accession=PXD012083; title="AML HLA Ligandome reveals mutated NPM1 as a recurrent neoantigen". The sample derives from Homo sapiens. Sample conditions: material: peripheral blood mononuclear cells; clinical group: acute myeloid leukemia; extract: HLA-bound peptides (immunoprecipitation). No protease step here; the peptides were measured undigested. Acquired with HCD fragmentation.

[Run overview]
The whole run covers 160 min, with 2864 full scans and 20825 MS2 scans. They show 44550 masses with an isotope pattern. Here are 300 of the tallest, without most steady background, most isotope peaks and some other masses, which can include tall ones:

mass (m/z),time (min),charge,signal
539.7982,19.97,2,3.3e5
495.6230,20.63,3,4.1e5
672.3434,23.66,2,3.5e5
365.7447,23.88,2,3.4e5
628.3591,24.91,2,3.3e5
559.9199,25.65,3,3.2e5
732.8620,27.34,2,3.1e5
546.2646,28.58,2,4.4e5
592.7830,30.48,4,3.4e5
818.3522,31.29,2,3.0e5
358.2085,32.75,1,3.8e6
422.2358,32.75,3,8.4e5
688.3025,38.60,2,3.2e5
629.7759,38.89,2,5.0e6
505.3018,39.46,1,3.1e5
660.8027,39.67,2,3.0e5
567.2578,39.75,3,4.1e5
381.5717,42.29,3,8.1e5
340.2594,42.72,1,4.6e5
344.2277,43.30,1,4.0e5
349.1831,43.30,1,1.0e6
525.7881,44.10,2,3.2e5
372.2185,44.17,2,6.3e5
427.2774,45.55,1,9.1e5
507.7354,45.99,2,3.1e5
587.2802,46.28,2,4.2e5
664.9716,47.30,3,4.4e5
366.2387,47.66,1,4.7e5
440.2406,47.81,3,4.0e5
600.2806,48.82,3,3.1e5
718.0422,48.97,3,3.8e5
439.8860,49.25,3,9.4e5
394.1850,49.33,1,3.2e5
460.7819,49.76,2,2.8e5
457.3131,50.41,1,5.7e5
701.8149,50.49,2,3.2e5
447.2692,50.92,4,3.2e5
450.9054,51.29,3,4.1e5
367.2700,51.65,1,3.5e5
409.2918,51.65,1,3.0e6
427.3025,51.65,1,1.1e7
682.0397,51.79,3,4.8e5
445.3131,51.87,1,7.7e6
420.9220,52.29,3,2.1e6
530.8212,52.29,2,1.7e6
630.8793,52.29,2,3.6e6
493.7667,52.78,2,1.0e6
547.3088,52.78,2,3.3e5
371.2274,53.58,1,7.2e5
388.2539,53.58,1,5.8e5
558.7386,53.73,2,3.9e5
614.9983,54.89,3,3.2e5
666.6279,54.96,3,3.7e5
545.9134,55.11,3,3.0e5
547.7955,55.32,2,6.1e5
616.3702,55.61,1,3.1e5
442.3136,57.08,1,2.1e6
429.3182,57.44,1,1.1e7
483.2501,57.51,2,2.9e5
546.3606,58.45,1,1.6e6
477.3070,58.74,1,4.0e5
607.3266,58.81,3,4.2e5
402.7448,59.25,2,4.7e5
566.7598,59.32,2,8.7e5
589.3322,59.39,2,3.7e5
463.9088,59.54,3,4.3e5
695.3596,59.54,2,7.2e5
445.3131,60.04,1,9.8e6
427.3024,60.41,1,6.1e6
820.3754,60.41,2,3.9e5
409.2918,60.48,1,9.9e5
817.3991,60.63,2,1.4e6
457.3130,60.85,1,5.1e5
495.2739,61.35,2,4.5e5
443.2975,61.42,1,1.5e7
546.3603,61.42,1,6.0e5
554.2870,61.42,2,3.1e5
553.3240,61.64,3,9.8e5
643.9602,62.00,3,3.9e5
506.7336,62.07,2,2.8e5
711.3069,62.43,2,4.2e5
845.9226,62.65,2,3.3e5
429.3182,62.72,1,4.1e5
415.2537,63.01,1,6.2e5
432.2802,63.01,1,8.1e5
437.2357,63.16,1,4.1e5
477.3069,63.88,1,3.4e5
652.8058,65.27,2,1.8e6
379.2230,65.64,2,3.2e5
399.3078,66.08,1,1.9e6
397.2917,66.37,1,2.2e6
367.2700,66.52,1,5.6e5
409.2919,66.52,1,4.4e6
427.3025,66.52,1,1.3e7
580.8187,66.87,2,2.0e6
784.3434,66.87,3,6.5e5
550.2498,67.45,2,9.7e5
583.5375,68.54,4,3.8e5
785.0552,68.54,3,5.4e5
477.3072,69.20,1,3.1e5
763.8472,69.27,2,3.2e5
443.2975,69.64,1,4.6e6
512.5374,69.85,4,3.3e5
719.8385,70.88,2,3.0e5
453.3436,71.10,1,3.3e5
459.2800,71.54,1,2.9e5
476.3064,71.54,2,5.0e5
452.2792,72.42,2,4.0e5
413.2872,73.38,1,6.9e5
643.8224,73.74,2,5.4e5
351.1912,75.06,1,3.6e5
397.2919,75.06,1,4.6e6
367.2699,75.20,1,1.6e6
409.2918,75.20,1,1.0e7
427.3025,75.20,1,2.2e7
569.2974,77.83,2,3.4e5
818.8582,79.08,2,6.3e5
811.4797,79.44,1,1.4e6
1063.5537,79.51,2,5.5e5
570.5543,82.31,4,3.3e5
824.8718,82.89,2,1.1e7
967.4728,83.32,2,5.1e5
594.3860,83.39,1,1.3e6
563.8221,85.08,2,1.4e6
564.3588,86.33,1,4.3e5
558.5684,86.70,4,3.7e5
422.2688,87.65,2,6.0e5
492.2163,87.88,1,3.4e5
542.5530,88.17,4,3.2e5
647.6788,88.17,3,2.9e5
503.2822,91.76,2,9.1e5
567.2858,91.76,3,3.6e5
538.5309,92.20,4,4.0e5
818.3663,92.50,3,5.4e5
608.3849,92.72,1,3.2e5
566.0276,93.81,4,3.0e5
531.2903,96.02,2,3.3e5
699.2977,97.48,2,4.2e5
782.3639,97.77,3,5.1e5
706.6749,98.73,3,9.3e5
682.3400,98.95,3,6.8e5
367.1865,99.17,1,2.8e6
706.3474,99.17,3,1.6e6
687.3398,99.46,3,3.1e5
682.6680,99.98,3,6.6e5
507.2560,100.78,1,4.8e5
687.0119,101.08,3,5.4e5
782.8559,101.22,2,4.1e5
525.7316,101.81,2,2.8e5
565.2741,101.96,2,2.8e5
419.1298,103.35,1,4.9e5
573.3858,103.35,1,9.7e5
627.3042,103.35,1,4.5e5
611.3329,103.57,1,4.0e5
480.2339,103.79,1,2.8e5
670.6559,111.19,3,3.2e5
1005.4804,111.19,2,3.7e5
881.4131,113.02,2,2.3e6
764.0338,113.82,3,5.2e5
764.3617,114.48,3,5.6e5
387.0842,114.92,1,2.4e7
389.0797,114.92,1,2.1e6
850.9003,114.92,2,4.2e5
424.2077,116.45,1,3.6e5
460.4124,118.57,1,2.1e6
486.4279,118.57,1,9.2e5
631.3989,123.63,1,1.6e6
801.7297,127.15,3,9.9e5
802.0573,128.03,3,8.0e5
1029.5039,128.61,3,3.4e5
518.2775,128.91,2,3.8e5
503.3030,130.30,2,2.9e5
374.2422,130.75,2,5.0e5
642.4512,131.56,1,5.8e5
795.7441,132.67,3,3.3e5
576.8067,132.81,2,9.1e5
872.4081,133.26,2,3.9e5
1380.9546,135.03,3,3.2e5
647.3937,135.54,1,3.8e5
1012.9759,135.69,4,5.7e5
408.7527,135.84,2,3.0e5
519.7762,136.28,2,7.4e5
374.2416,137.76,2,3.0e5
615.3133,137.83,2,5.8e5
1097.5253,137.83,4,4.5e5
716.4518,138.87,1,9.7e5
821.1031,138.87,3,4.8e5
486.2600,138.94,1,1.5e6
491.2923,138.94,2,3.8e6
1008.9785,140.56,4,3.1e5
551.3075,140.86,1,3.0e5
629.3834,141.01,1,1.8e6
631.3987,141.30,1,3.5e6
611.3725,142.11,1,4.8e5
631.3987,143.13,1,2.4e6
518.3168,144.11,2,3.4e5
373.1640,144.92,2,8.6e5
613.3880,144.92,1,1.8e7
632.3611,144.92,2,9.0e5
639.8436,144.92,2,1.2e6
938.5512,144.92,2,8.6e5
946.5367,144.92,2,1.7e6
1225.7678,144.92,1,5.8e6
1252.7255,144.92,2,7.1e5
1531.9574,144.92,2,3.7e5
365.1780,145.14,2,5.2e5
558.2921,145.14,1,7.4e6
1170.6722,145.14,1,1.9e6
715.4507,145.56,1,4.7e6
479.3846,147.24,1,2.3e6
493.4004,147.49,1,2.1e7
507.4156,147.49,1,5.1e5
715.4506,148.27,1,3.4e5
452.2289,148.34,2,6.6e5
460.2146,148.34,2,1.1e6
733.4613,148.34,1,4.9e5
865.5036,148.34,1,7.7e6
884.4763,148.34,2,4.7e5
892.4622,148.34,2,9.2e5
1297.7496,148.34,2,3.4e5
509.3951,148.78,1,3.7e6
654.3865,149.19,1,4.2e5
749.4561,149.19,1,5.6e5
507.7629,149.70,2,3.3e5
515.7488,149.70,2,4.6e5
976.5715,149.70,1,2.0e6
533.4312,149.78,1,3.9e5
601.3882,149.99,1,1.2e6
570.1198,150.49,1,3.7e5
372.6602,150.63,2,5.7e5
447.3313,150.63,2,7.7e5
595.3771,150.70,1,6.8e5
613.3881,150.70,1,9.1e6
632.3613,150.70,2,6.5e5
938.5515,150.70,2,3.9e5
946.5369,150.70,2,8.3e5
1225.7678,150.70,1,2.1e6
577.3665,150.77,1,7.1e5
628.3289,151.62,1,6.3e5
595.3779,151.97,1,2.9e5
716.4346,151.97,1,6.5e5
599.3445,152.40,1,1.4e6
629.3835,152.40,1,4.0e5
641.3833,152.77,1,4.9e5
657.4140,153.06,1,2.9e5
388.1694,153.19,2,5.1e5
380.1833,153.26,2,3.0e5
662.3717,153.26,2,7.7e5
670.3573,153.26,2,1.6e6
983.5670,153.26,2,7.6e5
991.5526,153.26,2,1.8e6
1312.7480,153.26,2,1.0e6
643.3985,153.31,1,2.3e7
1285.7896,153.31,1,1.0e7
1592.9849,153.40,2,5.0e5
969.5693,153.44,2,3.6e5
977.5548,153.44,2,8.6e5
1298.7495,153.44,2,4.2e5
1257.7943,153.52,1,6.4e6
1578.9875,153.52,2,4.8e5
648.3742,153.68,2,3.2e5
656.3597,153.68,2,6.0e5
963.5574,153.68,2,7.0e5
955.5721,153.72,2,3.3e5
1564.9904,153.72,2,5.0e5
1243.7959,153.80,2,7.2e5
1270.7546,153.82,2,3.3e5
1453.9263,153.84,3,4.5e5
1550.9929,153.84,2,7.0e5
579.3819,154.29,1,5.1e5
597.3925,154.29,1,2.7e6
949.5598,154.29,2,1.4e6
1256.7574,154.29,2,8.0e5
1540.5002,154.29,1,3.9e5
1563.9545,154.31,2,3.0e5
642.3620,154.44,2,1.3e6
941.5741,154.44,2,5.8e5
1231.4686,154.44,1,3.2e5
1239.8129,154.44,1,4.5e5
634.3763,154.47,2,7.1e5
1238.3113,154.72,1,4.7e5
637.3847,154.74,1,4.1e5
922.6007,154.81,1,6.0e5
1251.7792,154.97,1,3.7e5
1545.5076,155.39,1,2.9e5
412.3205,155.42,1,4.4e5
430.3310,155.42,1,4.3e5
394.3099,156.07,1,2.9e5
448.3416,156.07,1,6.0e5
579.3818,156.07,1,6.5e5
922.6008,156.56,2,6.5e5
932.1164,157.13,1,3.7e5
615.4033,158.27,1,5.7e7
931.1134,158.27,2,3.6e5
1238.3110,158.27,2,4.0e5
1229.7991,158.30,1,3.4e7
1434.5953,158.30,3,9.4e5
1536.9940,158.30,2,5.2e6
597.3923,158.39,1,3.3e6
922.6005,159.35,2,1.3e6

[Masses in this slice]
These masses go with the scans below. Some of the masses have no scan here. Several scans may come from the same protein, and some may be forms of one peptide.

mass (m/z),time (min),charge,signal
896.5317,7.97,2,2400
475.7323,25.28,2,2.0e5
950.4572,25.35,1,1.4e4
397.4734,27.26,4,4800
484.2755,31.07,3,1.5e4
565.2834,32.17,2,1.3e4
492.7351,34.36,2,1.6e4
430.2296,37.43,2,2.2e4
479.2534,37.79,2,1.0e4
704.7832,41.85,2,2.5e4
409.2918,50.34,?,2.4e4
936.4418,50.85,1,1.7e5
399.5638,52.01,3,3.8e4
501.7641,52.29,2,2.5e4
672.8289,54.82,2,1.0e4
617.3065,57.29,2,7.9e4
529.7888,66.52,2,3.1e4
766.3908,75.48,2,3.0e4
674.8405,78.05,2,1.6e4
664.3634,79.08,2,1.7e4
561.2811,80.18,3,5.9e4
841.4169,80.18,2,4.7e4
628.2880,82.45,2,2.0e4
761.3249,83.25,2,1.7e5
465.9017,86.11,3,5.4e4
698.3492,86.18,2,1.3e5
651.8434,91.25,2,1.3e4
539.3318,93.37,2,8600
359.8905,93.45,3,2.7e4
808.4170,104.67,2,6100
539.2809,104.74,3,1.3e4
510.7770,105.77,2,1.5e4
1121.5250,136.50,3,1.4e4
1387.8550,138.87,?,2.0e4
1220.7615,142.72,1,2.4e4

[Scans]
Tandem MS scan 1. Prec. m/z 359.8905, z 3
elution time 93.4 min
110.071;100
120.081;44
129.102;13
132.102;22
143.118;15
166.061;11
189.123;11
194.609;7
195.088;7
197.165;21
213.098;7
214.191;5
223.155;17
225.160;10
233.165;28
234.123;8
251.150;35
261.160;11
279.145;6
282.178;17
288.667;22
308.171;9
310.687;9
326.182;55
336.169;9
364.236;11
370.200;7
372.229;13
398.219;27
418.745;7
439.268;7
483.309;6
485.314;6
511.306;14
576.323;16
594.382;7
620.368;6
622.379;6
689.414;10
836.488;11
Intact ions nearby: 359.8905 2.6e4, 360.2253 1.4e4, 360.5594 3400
Top candidate: KIFLHIHGL - 0.99
Annotated peaks: y(1) at 132.102, y(2) at 189.123, y(3) at 326.182, y(4) at 439.268, y(5) at 576.323, y(5)++ at 288.667, y(6) at 689.414, y(7) at 836.488, y(7)++ at 418.745, y(3)-H2O at 308.171, b(2)-NH3 at 225.160, b(3)-NH3 at 372.229, b(4)-NH3 at 485.314, b(5)-NH3 at 622.379, a(2) at 214.191, int(HG) at 195.088, int(LH-CO) at 223.155, int(IF-CO) at 233.165, int(LH) at 251.150, int(IF) at 261.160, int(LHI) at 364.236, int(FLH) at 398.219, int(IFLH) at 511.306, H immonium at 110.071, F immonium at 120.081

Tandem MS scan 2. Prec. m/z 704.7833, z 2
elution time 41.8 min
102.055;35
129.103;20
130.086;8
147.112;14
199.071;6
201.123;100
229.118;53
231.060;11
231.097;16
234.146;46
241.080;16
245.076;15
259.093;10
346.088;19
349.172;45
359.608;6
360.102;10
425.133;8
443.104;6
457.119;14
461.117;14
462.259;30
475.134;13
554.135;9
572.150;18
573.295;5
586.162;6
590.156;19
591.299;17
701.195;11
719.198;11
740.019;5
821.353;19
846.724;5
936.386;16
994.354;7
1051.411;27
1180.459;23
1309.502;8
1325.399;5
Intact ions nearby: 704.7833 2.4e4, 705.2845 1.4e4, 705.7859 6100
Top candidate: VEEDDDDELDSK - 0.99
Annotated peaks: y(1) at 147.112, y(2) at 234.146, y(3) at 349.172, y(4) at 462.259, y(5) at 591.299, y(7) at 821.353, y(8) at 936.386, y(9) at 1051.411, y(10) at 1180.459, y(11) at 1309.502, b(2) at 229.118, y(1)-H2O at 129.103, y(1)-NH3 at 130.086, y(5)-H2O at 573.295, a(2) at 201.123, int(DD) at 231.060, int(EE-CO) at 231.097, int(EE-H2O) at 241.080, int(ED) at 245.076, int(EE) at 259.093, int(DDD) at 346.088, int(EDD) at 360.102, int(DDDD) at 461.117, int(EDDD) at 475.134, E immonium at 102.055

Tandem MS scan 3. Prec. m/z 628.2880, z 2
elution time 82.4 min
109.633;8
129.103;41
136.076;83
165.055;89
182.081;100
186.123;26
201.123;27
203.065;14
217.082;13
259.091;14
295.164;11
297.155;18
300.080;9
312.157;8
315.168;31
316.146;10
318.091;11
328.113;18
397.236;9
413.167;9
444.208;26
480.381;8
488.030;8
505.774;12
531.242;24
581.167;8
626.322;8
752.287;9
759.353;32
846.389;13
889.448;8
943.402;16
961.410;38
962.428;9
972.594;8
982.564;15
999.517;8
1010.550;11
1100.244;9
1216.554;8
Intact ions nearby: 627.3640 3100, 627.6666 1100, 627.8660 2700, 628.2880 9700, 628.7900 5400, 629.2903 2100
Top candidate: GKEESLDSDLY - 0.99
Annotated peaks: y(1) at 182.081, y(2) at 295.164, b(2) at 186.123, b(3) at 315.168, b(4) at 444.208, b(5) at 531.242, b(7) at 759.353, b(8) at 846.389, b(9) at 961.410, b(3)-H2O at 297.155, b(6)-H2O at 626.322, b(9)-H2O at 943.402, int(SL) at 201.123, int(DS) at 203.065, int(ES) at 217.082, int(EE) at 259.091, int(DSD-H2O) at 300.080, int(DSD) at 318.091, Y immonium at 136.076

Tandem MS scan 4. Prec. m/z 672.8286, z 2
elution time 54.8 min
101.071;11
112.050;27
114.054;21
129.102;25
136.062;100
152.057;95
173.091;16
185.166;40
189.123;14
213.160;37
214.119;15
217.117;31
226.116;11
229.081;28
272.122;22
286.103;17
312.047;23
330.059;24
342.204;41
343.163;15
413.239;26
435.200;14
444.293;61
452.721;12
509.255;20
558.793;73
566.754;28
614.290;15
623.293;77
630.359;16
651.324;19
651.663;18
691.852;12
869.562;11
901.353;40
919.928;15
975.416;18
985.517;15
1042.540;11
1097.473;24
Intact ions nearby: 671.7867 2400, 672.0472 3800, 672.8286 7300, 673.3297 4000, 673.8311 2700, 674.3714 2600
Top candidate: (ac)-ADGGSERADGRIV - 0.95
Annotated peaks: y(4) at 444.293, y(6) at 630.359, y(11)++ at 558.793, b(1) at 114.054, b(2) at 229.081, b(3) at 286.103, b(9) at 901.353, b(12)++ at 614.290, y(2)-H2O at 213.160, y(9)-NH3 at 985.517, y(10)-NH3 at 1042.540, b(11)-NH3 at 1097.473

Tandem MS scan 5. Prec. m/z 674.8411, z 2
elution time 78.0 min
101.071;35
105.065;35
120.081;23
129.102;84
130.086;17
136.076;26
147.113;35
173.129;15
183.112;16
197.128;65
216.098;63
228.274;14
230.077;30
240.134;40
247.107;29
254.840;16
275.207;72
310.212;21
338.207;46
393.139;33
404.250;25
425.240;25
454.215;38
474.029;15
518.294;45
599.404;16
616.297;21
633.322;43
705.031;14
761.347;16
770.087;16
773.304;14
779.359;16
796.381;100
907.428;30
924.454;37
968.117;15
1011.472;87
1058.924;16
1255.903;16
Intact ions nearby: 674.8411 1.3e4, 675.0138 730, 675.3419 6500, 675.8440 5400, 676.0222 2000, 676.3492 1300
Top candidate: (pyro)-QLLSQYDNEKK - 0.99
Annotated peaks: y(1) at 147.113, y(2) at 275.207, y(3) at 404.250, y(4) at 518.294, y(5) at 633.322, y(6) at 796.381, y(8) at 1011.472, b(3) at 338.207, b(4) at 425.240, y(1)-H2O at 129.102, y(1)-NH3 at 130.086, y(5)-NH3 at 616.297, y(6)-NH3 at 779.359, y(7)-NH3++ at 454.215, a(2) at 197.128, a(3) at 310.212, int(SQ) at 216.098, int(DN) at 230.077, int(YDN) at 393.139, Q immonium at 101.071, Y immonium at 136.076

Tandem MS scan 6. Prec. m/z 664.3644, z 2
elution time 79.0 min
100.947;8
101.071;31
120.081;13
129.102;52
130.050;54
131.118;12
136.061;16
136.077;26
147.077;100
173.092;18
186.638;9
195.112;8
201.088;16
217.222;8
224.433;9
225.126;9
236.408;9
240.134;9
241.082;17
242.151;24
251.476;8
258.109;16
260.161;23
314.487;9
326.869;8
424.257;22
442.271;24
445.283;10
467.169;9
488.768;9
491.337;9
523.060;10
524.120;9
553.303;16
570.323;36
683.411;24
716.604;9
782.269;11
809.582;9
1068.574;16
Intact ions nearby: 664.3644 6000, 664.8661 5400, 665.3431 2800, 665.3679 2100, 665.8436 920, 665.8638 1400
Top candidate: AEKLQLQEQLQ - 0.98
Annotated peaks: y(1) at 147.077, y(2) at 260.161, b(2) at 201.088, b(4) at 442.271, b(5) at 570.323, b(6) at 683.411, b(9) at 1068.574, y(1)-NH3 at 130.050, y(2)-H2O at 242.151, b(4)-H2O at 424.257, b(5)-NH3 at 553.303, a(2) at 173.092, int(QE) at 258.109, Q immonium at 101.071

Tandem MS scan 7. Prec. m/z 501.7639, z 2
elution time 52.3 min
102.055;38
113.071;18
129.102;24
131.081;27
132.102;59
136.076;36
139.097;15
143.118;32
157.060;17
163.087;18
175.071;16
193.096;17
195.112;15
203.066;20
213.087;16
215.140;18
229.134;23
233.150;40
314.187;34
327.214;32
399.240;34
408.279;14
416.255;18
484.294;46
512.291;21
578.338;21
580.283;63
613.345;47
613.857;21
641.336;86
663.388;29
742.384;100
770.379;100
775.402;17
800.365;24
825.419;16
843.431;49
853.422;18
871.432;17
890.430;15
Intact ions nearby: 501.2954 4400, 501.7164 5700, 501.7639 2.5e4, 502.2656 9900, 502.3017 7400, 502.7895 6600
Top candidate: GLRQGEETL - 0.99
Annotated peaks: y(1) at 132.102, y(2) at 233.150, b(3) at 327.214, b(5) at 512.291, b(6) at 641.336, b(7) at 770.379, b(8) at 871.432, y(2)-H2O at 215.140, b(8)-H2O at 853.422, a(2) at 143.118, a(6) at 613.345, a(7) at 742.384, a(8) at 843.431, E immonium at 102.055

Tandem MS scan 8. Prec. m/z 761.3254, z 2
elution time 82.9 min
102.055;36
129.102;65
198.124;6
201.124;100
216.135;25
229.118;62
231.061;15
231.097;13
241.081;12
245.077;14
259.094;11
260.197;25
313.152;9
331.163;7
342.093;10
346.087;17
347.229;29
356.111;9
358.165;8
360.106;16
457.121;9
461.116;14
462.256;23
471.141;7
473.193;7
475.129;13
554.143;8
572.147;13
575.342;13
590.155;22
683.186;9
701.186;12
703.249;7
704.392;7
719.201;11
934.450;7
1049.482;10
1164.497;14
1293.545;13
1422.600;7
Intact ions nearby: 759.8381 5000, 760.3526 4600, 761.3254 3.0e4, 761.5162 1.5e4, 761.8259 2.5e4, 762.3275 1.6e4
Against scan 2, the neutral mass is about 113.08 Da heavier. Recurring here: scan 2's b(2). Moved by the same mass: scan 2's y(1) to 260.197 (y(2) here), y(2) to 347.229 (y(3) here), y(3) to 462.256 (y(4) here), y(4) to 575.342 (y(5) here), y(5) to 704.392 (y(6) here).
Top candidate: VEEDDDDELDSKL - 0.99
Annotated peaks: y(2) at 260.197, y(3) at 347.229, y(4) at 462.256, y(5) at 575.342, y(6) at 704.392, y(8) at 934.450, y(9) at 1049.482, y(10) at 1164.497, y(11) at 1293.545, y(12) at 1422.600, b(2) at 229.118, b(3) at 358.165, b(4) at 473.193, b(6) at 703.249, a(2) at 201.124, int(SK-H2O) at 198.124, int(SK) at 216.135, int(DD) at 231.061, int(ED) at 245.077, int(EE) at 259.094, int(DSK-H2O) at 313.152, int(DSK) at 331.163, int(EDD) at 360.106, int(DDDD) at 461.116, E immonium at 102.055

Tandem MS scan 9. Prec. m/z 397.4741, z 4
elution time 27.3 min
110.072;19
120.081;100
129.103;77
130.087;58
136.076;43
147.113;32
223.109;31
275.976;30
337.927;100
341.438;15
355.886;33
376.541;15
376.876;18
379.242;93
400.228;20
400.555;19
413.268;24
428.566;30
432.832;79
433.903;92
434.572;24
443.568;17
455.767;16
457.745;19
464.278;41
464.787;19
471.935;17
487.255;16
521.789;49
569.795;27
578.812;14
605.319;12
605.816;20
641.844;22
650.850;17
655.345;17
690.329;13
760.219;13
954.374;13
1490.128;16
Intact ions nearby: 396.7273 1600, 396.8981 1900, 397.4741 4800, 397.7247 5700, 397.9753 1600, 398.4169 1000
Top candidate: unknown

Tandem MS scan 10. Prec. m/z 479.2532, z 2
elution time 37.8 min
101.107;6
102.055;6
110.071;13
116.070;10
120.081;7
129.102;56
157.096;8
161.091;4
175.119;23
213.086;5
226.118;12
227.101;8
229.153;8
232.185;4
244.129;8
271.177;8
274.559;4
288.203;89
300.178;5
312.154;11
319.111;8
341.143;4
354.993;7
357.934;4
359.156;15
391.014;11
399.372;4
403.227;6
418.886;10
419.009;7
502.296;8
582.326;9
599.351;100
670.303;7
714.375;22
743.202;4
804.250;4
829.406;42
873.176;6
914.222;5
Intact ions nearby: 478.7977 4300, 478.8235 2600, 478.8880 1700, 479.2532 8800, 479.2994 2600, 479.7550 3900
Top candidate: KDDPVDLR - 0.99
Annotated peaks: y(1) at 175.119, y(2) at 288.203, y(3) at 403.227, y(4) at 502.296, y(5) at 599.351, y(5)++ at 300.178, y(6) at 714.375, y(7) at 829.406, b(2) at 244.129, b(3) at 359.156, b(6) at 670.303, y(2)-NH3 at 271.177, y(5)-NH3 at 582.326, b(2)-H2O at 226.118, b(2)-NH3 at 227.101, b(3)-H2O at 341.143, a(1) at 101.107, int(DP) at 213.086, int(DPV) at 312.154

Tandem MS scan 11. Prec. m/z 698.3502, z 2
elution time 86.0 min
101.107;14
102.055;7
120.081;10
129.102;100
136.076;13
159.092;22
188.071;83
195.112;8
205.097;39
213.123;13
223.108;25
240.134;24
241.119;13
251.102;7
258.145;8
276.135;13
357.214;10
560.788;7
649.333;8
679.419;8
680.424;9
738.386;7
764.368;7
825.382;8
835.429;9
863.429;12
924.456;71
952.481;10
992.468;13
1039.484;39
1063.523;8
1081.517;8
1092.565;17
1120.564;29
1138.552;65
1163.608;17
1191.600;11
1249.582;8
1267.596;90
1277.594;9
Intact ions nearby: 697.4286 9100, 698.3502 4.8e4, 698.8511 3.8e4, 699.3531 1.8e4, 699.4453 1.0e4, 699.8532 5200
Top candidate: KEVDVRYTEAW - 0.99
Annotated peaks: y(1) at 205.097, y(2) at 276.135, y(6) at 825.382, y(7) at 924.456, y(8) at 1039.484, y(9) at 1138.552, y(10) at 1267.596, b(2) at 258.145, b(3) at 357.214, b(9) at 1120.564, b(9)++ at 560.788, b(10) at 1191.600, y(10)-H2O at 1249.582, b(2)-H2O at 240.134, b(2)-NH3 at 241.119, a(1) at 101.107, a(9) at 1092.565, a(10) at 1163.608, E immonium at 102.055, Y immonium at 136.076, W immonium at 159.092

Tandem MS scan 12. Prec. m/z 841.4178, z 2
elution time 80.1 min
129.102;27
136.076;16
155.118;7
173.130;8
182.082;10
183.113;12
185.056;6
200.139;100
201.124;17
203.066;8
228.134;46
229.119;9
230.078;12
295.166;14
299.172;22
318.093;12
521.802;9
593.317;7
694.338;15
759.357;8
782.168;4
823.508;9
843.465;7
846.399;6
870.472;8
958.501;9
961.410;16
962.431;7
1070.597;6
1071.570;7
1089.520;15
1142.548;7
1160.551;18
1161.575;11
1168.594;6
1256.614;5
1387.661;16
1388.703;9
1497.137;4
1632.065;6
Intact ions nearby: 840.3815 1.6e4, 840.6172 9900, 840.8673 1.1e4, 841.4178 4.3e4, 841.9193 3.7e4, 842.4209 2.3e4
Relative to scan 3, this peptide measures about 426.26 Da heavier. Shared peaks include that scan's y(1) and y(2). Moved by the same mass: that scan's b(4) to 870.472 (b(8) here), b(9) to 1387.661 (b(13) here).
Top candidate: NLAKGKEESLDSDLY - 0.99
Annotated peaks: y(1) at 182.082, y(2) at 295.166, b(2) at 228.134, b(3) at 299.172, b(8) at 870.472, b(10) at 1070.597, b(11)++ at 593.317, b(13) at 1387.661, b(13)++ at 694.338, b(11)-NH3 at 1168.594, a(2) at 200.139, int(SL-CO) at 173.130, int(SL-H2O) at 183.113, int(DS-H2O) at 185.056, int(SL) at 201.124, int(DS) at 203.066, int(LD) at 229.119, int(DSD) at 318.093, Y immonium at 136.076

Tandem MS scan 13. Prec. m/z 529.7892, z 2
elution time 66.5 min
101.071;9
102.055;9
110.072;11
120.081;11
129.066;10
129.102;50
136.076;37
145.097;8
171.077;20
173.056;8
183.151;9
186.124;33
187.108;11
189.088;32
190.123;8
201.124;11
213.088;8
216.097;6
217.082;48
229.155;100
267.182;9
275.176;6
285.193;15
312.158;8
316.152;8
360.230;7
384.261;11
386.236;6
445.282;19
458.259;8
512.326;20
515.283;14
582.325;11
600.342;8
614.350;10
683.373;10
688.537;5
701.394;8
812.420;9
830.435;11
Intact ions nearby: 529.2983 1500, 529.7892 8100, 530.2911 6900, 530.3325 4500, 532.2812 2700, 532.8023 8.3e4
Top candidate: TDVGKVTEPI - 0.99
Annotated peaks: y(2) at 229.155, b(2) at 217.082, b(3) at 316.152, b(6) at 600.342, b(7) at 701.394, b(8) at 830.435, b(6)-H2O at 582.325, b(7)-H2O at 683.373, b(8)-H2O at 812.420, a(2) at 189.088, int(VGK) at 285.193, int(VGKV) at 384.261, E immonium at 102.055

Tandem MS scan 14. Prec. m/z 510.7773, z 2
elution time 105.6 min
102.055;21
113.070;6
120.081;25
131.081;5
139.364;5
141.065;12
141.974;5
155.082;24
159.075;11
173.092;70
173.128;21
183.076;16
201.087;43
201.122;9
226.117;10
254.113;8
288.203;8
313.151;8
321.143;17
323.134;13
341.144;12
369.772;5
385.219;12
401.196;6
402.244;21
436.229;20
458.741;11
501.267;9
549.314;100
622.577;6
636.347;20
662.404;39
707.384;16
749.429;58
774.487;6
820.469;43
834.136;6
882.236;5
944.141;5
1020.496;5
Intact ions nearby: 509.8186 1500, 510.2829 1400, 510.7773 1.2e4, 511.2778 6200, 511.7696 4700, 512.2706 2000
Top candidate: EAASLFNRI - 0.99
Annotated peaks: y(2) at 288.203, y(3) at 402.244, y(4) at 549.314, y(5) at 662.404, y(6) at 749.429, y(7) at 820.469, b(2) at 201.087, y(3)-NH3 at 385.219, b(2)-H2O at 183.076, b(3)-H2O at 254.113, b(4)-H2O at 341.144, b(8)-H2O++ at 436.229, a(1) at 102.055, a(2) at 173.092, int(AS-CO) at 131.081, int(AS-H2O) at 141.065, int(AS) at 159.075, int(SL-CO) at 173.128, int(SL) at 201.122, F immonium at 120.081

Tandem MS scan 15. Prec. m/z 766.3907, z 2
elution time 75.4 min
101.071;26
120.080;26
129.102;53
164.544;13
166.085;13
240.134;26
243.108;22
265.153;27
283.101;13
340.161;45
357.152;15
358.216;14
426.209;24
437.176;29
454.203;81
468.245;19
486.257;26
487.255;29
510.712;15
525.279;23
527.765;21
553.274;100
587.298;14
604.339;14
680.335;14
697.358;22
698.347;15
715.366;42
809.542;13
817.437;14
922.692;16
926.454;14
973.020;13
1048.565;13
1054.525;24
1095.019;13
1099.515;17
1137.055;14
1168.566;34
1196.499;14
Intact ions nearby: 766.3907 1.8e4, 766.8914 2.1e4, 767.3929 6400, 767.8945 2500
Top candidate: VEKETQPGGQNVVF - 0.99
Annotated peaks: y(1) at 166.085, y(2) at 265.153, b(4) at 486.257, b(5) at 587.298, b(6) at 715.366, b(9) at 926.454, b(10) at 1054.525, b(10)++ at 527.765, b(11) at 1168.566, b(4)-H2O at 468.245, b(6)-H2O at 697.358, b(6)-NH3 at 698.347, b(8)-H2O++ at 426.209, int(GGQ) at 243.108, int(QPGG) at 340.161, int(GGQN) at 357.152, int(PGGQN) at 454.203, int(KETQ) at 487.255, int(PGGQNV) at 553.274, Q immonium at 101.071, F immonium at 120.080

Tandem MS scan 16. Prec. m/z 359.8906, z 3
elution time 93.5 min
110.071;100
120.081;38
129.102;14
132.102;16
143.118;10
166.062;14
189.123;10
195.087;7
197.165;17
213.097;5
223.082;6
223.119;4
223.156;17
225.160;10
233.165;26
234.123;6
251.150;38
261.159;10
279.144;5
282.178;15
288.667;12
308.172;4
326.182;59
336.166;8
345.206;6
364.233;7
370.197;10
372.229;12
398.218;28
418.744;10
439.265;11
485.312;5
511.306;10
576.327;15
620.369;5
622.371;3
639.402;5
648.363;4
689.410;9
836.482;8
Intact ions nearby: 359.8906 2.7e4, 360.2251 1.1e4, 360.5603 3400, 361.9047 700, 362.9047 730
Same precursor as scan 1 and at about the same time. The peaks in common include that scan's y(2), y(3), y(4), y(5), y(5)++, y(6), y(7) and y(7)++.
Top candidate: KIFLHIHGL - 0.99
Annotated peaks: y(1) at 132.102, y(2) at 189.123, y(3) at 326.182, y(4) at 439.265, y(5) at 576.327, y(5)++ at 288.667, y(6) at 689.410, y(6)++ at 345.206, y(7) at 836.482, y(7)++ at 418.744, b(5) at 639.402, y(3)-H2O at 308.172, b(2)-NH3 at 225.160, b(3)-NH3 at 372.229, b(4)-NH3 at 485.312, b(5)-NH3 at 622.371, int(HG) at 195.087, int(LH-CO) at 223.156, int(IF-CO) at 233.165, int(LH) at 251.150, int(IF) at 261.159, int(LHI) at 364.233, int(FLH) at 398.218, int(IFLH) at 511.306, H immonium at 110.071, F immonium at 120.081

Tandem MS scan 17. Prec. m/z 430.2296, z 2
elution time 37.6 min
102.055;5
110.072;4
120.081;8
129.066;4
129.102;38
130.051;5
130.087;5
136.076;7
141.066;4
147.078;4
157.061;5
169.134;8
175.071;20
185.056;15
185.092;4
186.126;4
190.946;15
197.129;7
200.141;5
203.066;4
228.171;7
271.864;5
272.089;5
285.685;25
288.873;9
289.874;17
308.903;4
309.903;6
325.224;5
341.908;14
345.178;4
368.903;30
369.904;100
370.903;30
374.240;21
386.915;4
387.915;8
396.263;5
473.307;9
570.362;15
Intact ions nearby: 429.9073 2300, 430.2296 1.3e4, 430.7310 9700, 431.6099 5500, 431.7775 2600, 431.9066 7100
Top candidate: DSSPVKAGV - 0.99
Annotated peaks: y(4) at 374.240, y(5) at 473.307, y(6) at 570.362, y(6)++ at 285.685, b(2) at 203.066, b(2)-H2O at 185.056, b(3)-H2O at 272.089, a(2) at 175.071, int(PVK) at 325.224, int(PVKA) at 396.263

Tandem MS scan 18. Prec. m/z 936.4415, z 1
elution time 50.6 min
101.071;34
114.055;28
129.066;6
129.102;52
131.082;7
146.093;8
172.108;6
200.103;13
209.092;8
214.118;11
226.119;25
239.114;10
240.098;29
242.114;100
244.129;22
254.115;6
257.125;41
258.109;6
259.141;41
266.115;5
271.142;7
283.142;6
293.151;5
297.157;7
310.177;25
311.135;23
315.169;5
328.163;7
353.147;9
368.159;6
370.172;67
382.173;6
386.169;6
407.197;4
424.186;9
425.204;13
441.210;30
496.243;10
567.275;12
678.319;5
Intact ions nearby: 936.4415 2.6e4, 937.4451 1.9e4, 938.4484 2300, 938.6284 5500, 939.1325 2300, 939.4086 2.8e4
Top candidate: (ac)-AQQAADKY - 0.99
Annotated peaks: y(2) at 310.177, y(3) at 425.204, y(4) at 496.243, y(5) at 567.275, b(1) at 114.055, b(2) at 242.114, b(3) at 370.172, b(4) at 441.210, b(4)-NH3 at 424.186, a(2) at 214.118, int(QA-CO) at 172.108, int(QA) at 200.103, int(DK) at 244.129, int(QQ) at 257.125, int(AAD) at 258.109, int(QAA) at 271.142, int(ADK) at 315.169, int(QQA) at 328.163, int(QAAD) at 386.169, Q immonium at 101.071

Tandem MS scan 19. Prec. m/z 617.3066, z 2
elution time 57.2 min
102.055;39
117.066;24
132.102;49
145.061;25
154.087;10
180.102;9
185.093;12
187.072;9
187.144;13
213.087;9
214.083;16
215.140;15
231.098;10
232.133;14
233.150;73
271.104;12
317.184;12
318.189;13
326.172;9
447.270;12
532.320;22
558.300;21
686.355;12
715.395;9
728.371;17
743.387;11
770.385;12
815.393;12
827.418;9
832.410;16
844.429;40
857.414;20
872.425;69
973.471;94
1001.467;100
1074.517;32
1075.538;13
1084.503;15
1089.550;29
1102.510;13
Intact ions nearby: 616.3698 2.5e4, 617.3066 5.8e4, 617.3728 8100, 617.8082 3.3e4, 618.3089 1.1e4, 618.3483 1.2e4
Relative to scan 7, this peptide measures about 231.09 Da heavier. The peaks in common include scan 7's y(1) and y(2). Moved by the same mass: scan 7's b(3) to 558.300 (b(6) here), b(5) to 743.387 (b(8) here), b(6) to 872.425 (b(9) here), b(7) to 1001.467 (b(10) here), b(8) to 1102.510 (b(11) here).
Top candidate: GSSGLRQGEETL - 0.99
Annotated peaks: y(1) at 132.102, y(2) at 233.150, y(7) at 832.410, y(10) at 1089.550, b(2) at 145.061, b(6) at 558.300, b(7) at 686.355, b(8) at 743.387, b(9) at 872.425, b(10) at 1001.467, b(11) at 1102.510, y(2)-H2O at 215.140, y(7)-NH3 at 815.393, b(3)-H2O at 214.083, b(4)-H2O at 271.104, b(11)-H2O at 1084.503, a(2) at 117.066, a(9) at 844.429, a(10) at 973.471, a(11) at 1074.517, int(GE) at 187.072, int(ET-H2O) at 213.087, int(ET) at 231.098, E immonium at 102.055

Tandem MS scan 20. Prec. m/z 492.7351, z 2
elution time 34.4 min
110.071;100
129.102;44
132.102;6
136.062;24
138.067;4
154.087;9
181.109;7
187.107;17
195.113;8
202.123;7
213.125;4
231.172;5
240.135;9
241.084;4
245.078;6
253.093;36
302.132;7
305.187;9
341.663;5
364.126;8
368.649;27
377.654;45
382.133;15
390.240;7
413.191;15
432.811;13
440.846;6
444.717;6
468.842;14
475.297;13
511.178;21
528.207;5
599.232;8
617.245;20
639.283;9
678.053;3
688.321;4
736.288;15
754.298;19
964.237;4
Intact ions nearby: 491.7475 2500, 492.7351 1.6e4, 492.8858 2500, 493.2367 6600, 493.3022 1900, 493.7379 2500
Top candidate: HDEEKDVI - 0.99
Annotated peaks: y(1) at 132.102, y(2) at 231.172, b(2) at 253.093, b(3) at 382.133, b(4) at 511.178, b(5) at 639.283, b(6) at 754.298, b(6)++ at 377.654, b(3)-H2O at 364.126, b(6)-H2O at 736.288, b(6)-H2O++ at 368.649, int(DE) at 245.078, H immonium at 110.071

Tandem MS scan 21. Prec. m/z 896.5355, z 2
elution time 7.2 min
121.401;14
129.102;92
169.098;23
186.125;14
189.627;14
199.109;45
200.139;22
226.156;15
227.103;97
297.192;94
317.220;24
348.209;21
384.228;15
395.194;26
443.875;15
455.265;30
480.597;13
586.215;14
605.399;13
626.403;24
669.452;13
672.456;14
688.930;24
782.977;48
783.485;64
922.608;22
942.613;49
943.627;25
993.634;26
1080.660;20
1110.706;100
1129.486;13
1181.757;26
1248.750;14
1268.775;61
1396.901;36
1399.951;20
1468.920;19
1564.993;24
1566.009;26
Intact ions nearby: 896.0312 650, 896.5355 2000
Top candidate: none found

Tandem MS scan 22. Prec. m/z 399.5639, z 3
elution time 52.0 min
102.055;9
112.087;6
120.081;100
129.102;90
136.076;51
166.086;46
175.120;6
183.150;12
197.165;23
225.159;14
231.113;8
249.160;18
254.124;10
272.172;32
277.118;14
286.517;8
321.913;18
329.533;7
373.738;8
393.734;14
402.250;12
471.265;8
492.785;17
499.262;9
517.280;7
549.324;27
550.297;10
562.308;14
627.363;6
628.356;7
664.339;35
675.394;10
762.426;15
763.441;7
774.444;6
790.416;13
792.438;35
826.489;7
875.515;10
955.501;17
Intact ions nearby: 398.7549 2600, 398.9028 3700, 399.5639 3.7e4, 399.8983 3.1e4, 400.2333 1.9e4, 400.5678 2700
Top candidate: KLYKNRVEF - 0.99
Annotated peaks: y(1) at 166.086, y(4) at 550.297, y(5) at 664.339, y(6) at 792.438, y(7) at 955.501, b(6)++ at 402.250, y(2)-H2O at 277.118, b(2)-NH3 at 225.159, b(6)-NH3++ at 393.734, int(NRVE) at 499.262, int(YKNR) at 562.308, E immonium at 102.055, R-NH3 immonium at 112.087, F immonium at 120.081, Y immonium at 136.076

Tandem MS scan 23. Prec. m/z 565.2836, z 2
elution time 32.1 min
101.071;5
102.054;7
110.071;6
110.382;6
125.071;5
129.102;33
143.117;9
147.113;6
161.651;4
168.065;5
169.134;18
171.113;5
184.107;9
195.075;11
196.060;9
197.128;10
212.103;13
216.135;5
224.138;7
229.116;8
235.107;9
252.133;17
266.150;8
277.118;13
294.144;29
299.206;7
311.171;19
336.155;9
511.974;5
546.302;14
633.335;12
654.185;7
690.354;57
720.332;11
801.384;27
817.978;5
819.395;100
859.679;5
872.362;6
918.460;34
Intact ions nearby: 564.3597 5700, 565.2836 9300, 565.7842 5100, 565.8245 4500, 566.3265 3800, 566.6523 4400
Top candidate: NPVEGSSGRQV - 0.99
Annotated peaks: y(5) at 546.302, y(6) at 633.335, y(7) at 690.354, y(8) at 819.395, y(9) at 918.460, b(2) at 212.103, b(3) at 311.171, y(2)-NH3 at 229.116, y(8)-H2O at 801.384, b(2)-NH3 at 195.075, b(3)-NH3 at 294.144, a(2) at 184.107, int(PV-CO) at 169.134, int(PV) at 197.128, Q immonium at 101.071, E immonium at 102.054

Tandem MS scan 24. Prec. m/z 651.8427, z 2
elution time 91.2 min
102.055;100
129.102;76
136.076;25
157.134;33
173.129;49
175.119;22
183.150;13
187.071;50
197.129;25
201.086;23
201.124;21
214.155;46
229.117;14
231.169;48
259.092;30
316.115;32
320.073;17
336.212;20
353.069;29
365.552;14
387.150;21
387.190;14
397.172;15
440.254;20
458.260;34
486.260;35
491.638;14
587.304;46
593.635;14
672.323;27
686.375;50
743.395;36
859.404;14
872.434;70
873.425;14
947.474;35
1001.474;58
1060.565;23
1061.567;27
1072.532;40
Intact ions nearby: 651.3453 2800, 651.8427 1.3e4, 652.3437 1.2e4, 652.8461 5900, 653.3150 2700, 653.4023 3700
Top candidate: SLKEEVGEEAIV - 0.99
Annotated peaks: y(2) at 231.169, b(2) at 201.124, b(4) at 458.260, b(5) at 587.304, b(6) at 686.375, b(7) at 743.395, b(8) at 872.434, b(9) at 1001.474, b(10) at 1072.532, b(4)-H2O at 440.254, a(2) at 173.129, int(GEE) at 316.115, int(GEEA) at 387.150, int(KEE) at 387.190, E immonium at 102.055

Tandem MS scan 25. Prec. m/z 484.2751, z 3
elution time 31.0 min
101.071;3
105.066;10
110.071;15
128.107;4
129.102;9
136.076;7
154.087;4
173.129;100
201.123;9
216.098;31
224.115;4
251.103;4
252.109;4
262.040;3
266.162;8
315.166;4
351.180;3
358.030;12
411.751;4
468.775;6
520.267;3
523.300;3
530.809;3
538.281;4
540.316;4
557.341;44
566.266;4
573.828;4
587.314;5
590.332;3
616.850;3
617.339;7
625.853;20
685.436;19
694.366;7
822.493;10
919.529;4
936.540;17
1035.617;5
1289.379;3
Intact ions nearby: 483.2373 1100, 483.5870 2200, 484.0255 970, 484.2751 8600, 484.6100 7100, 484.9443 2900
Top candidate: SISQVNHKPLRTA - 0.99
Annotated peaks: y(5) at 557.341, y(6) at 685.436, y(7) at 822.493, y(7)++ at 411.751, y(8) at 936.540, y(8)++ at 468.775, y(9) at 1035.617, y(11)++ at 625.853, b(2) at 201.123, y(5)-NH3 at 540.316, y(10)-NH3++ at 573.828, y(11)-H2O++ at 616.850, y(11)-NH3++ at 617.339, a(2) at 173.129, int(SQ) at 216.098, int(NH-CO) at 224.115, int(NH) at 252.109, int(HK) at 266.162, int(SQV) at 315.166, int(VNH) at 351.180, Q immonium at 101.071, H immonium at 110.071

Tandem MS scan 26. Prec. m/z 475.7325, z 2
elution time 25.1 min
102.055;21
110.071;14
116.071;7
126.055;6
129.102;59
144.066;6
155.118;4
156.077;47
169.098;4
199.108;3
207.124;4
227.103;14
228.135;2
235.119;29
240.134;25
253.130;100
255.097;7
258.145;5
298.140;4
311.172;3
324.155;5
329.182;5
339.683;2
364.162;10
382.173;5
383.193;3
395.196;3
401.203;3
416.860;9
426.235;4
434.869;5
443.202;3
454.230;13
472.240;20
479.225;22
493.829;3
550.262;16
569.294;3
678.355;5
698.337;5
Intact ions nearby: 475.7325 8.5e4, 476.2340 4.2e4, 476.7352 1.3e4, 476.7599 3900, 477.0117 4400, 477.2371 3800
Top candidate: (ac)-TEKAPEPH - 0.99
Annotated peaks: y(1) at 156.077, y(2) at 253.130, y(3) at 382.173, y(4) at 479.225, y(5) at 550.262, y(6) at 678.355, y(6)++ at 339.683, b(1) at 144.066, b(3) at 401.203, b(4) at 472.240, b(5) at 569.294, b(6) at 698.337, y(2)-H2O at 235.119, y(3)-H2O at 364.162, y(7)-H2O++ at 395.196, b(2)-H2O at 255.097, b(3)-H2O at 383.193, b(4)-H2O at 454.230, a(1) at 116.071, int(AP) at 169.098, int(PE-CO) at 199.108, int(PE) at 227.103, int(EK-H2O) at 240.134, int(EK) at 258.145, int(APE) at 298.140, int(EKA-H2O) at 311.172, int(PEP) at 324.155, int(EKA) at 329.182, int(EKAP) at 426.235, E immonium at 102.055, H immonium at 110.071

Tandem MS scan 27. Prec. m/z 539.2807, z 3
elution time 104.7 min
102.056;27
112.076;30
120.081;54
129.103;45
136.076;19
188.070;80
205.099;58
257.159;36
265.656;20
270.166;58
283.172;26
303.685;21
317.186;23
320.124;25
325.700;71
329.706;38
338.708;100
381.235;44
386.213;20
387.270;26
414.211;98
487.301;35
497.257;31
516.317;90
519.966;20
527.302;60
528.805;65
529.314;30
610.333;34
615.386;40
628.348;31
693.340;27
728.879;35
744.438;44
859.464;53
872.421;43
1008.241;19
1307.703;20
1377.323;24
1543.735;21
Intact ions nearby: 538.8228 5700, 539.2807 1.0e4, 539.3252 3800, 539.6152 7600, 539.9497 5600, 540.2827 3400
Top candidate: RAGELTEDEVERVI - 0.99
Annotated peaks: y(3) at 387.270, y(4) at 516.317, y(5) at 615.386, y(6) at 744.438, y(7) at 859.464, b(4) at 414.211, b(5) at 527.302, b(6) at 628.348, b(8) at 872.421, b(12)++ at 693.340, b(6)-H2O at 610.333, E immonium at 102.056

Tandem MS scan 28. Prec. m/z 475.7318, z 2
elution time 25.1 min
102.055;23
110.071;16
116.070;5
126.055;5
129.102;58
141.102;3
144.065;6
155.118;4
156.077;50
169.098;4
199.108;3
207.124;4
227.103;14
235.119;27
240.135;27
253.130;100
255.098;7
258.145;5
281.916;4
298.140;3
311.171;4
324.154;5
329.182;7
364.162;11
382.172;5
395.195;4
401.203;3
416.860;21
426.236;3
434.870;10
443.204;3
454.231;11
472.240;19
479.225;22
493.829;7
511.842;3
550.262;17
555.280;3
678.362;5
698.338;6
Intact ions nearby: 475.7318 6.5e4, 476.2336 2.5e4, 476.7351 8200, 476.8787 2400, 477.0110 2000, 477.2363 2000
Same precursor as scan 26 and at about the same time. The peaks in common include that scan's b(4), b(6), y(1), y(2), y(3), y(4), y(5) and y(6).
Top candidate: (ac)-TEKAPEPH - 0.99
Annotated peaks: y(1) at 156.077, y(2) at 253.130, y(3) at 382.172, y(4) at 479.225, y(5) at 550.262, y(6) at 678.362, b(1) at 144.065, b(3) at 401.203, b(4) at 472.240, b(6) at 698.338, y(2)-H2O at 235.119, y(3)-H2O at 364.162, y(7)-H2O++ at 395.195, b(2)-H2O at 255.098, b(4)-H2O at 454.231, a(1) at 116.070, int(AP-CO) at 141.102, int(AP) at 169.098, int(PE-CO) at 199.108, int(PE) at 227.103, int(EK-H2O) at 240.135, int(EK) at 258.145, int(APE) at 298.140, int(EKA-H2O) at 311.171, int(PEP) at 324.154, int(EKA) at 329.182, int(EKAP) at 426.236, E immonium at 102.055, H immonium at 110.071

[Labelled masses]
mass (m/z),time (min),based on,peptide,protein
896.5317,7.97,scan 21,unlabelled,-
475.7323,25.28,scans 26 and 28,(ac)-TEKAPEPH,ARHGDIB
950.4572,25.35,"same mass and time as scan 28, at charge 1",(ac)-TEKAPEPH,ARHGDIB
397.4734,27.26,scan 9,unlabelled,-
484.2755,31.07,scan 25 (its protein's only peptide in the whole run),SISQVNHKPLRTA,FLOT1 (rests on one peptide)
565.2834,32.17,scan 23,NPVEGSSGRQV,PCBP1
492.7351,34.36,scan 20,HDEEKDVI,CYBB
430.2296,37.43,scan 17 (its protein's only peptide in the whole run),DSSPVKAGV,IGLC2 (or a close relative) (rests on one peptide)
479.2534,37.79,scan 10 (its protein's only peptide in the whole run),KDDPVDLR,THRAP3 (rests on one peptide)
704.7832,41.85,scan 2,VEEDDDDELDSK,ARHGDIB
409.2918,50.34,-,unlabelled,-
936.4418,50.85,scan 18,(ac)-AQQAADKY,MYH9
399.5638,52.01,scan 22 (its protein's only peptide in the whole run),KLYKNRVEF,GART (rests on one peptide)
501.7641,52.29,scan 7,GLRQGEETL,HK3
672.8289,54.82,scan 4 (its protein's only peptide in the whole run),(ac)-ADGGSERADGRIV,PSMD12 (rests on one peptide)
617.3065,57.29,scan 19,GSSGLRQGEETL,HK3
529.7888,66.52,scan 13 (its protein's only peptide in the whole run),TDVGKVTEPI,ARHGAP15 (rests on one peptide)
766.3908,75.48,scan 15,VEKETQPGGQNVVF,SYTL4
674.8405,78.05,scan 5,(pyro)-QLLSQYDNEKK,FMNL1
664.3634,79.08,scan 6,AEKLQLQEQLQ,MYH9
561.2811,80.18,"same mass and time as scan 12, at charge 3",NLAKGKEESLDSDLY,PPBP
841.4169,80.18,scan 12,NLAKGKEESLDSDLY,PPBP
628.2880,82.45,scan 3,GKEESLDSDLY,PPBP
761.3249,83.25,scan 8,VEEDDDDELDSKL,ARHGDIB
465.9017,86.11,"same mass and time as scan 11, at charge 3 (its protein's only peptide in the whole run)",KEVDVRYTEAW,CMIP (rests on one peptide)
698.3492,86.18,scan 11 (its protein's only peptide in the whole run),KEVDVRYTEAW,CMIP (rests on one peptide)
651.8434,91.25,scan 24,SLKEEVGEEAIV,MYH9
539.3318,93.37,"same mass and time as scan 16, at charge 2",KIFLHIHGL,PDE5A
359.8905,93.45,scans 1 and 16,KIFLHIHGL,PDE5A
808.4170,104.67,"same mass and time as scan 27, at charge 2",RAGELTEDEVERVI,RPS18
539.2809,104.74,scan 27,RAGELTEDEVERVI,RPS18
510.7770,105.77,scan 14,EAASLFNRI,SYNE3
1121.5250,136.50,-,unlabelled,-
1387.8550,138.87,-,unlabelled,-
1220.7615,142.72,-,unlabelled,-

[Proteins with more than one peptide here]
- Scans 2, 8, 26 and 28: 3 peptides of Rho GDP-dissociation inhibitor 2 (ARHGDIB, P52566). These scans cover residues 2-22 of its 201 residues.
- Scans 3 and 12: 2 peptides of Platelet basic protein (PPBP, P02775). These scans cover residues 44-58 of its 128 residues.
- Scans 6, 18 and 24: 3 peptides of Myosin-9 (MYH9, P35579). These scans cover residues 2-9, 45-56 and 880-890 of its 1960 residues.
- Scans 7 and 19: 2 peptides of Hexokinase-3 (HK3, P52790). These scans cover residues 5-16 of its 923 residues.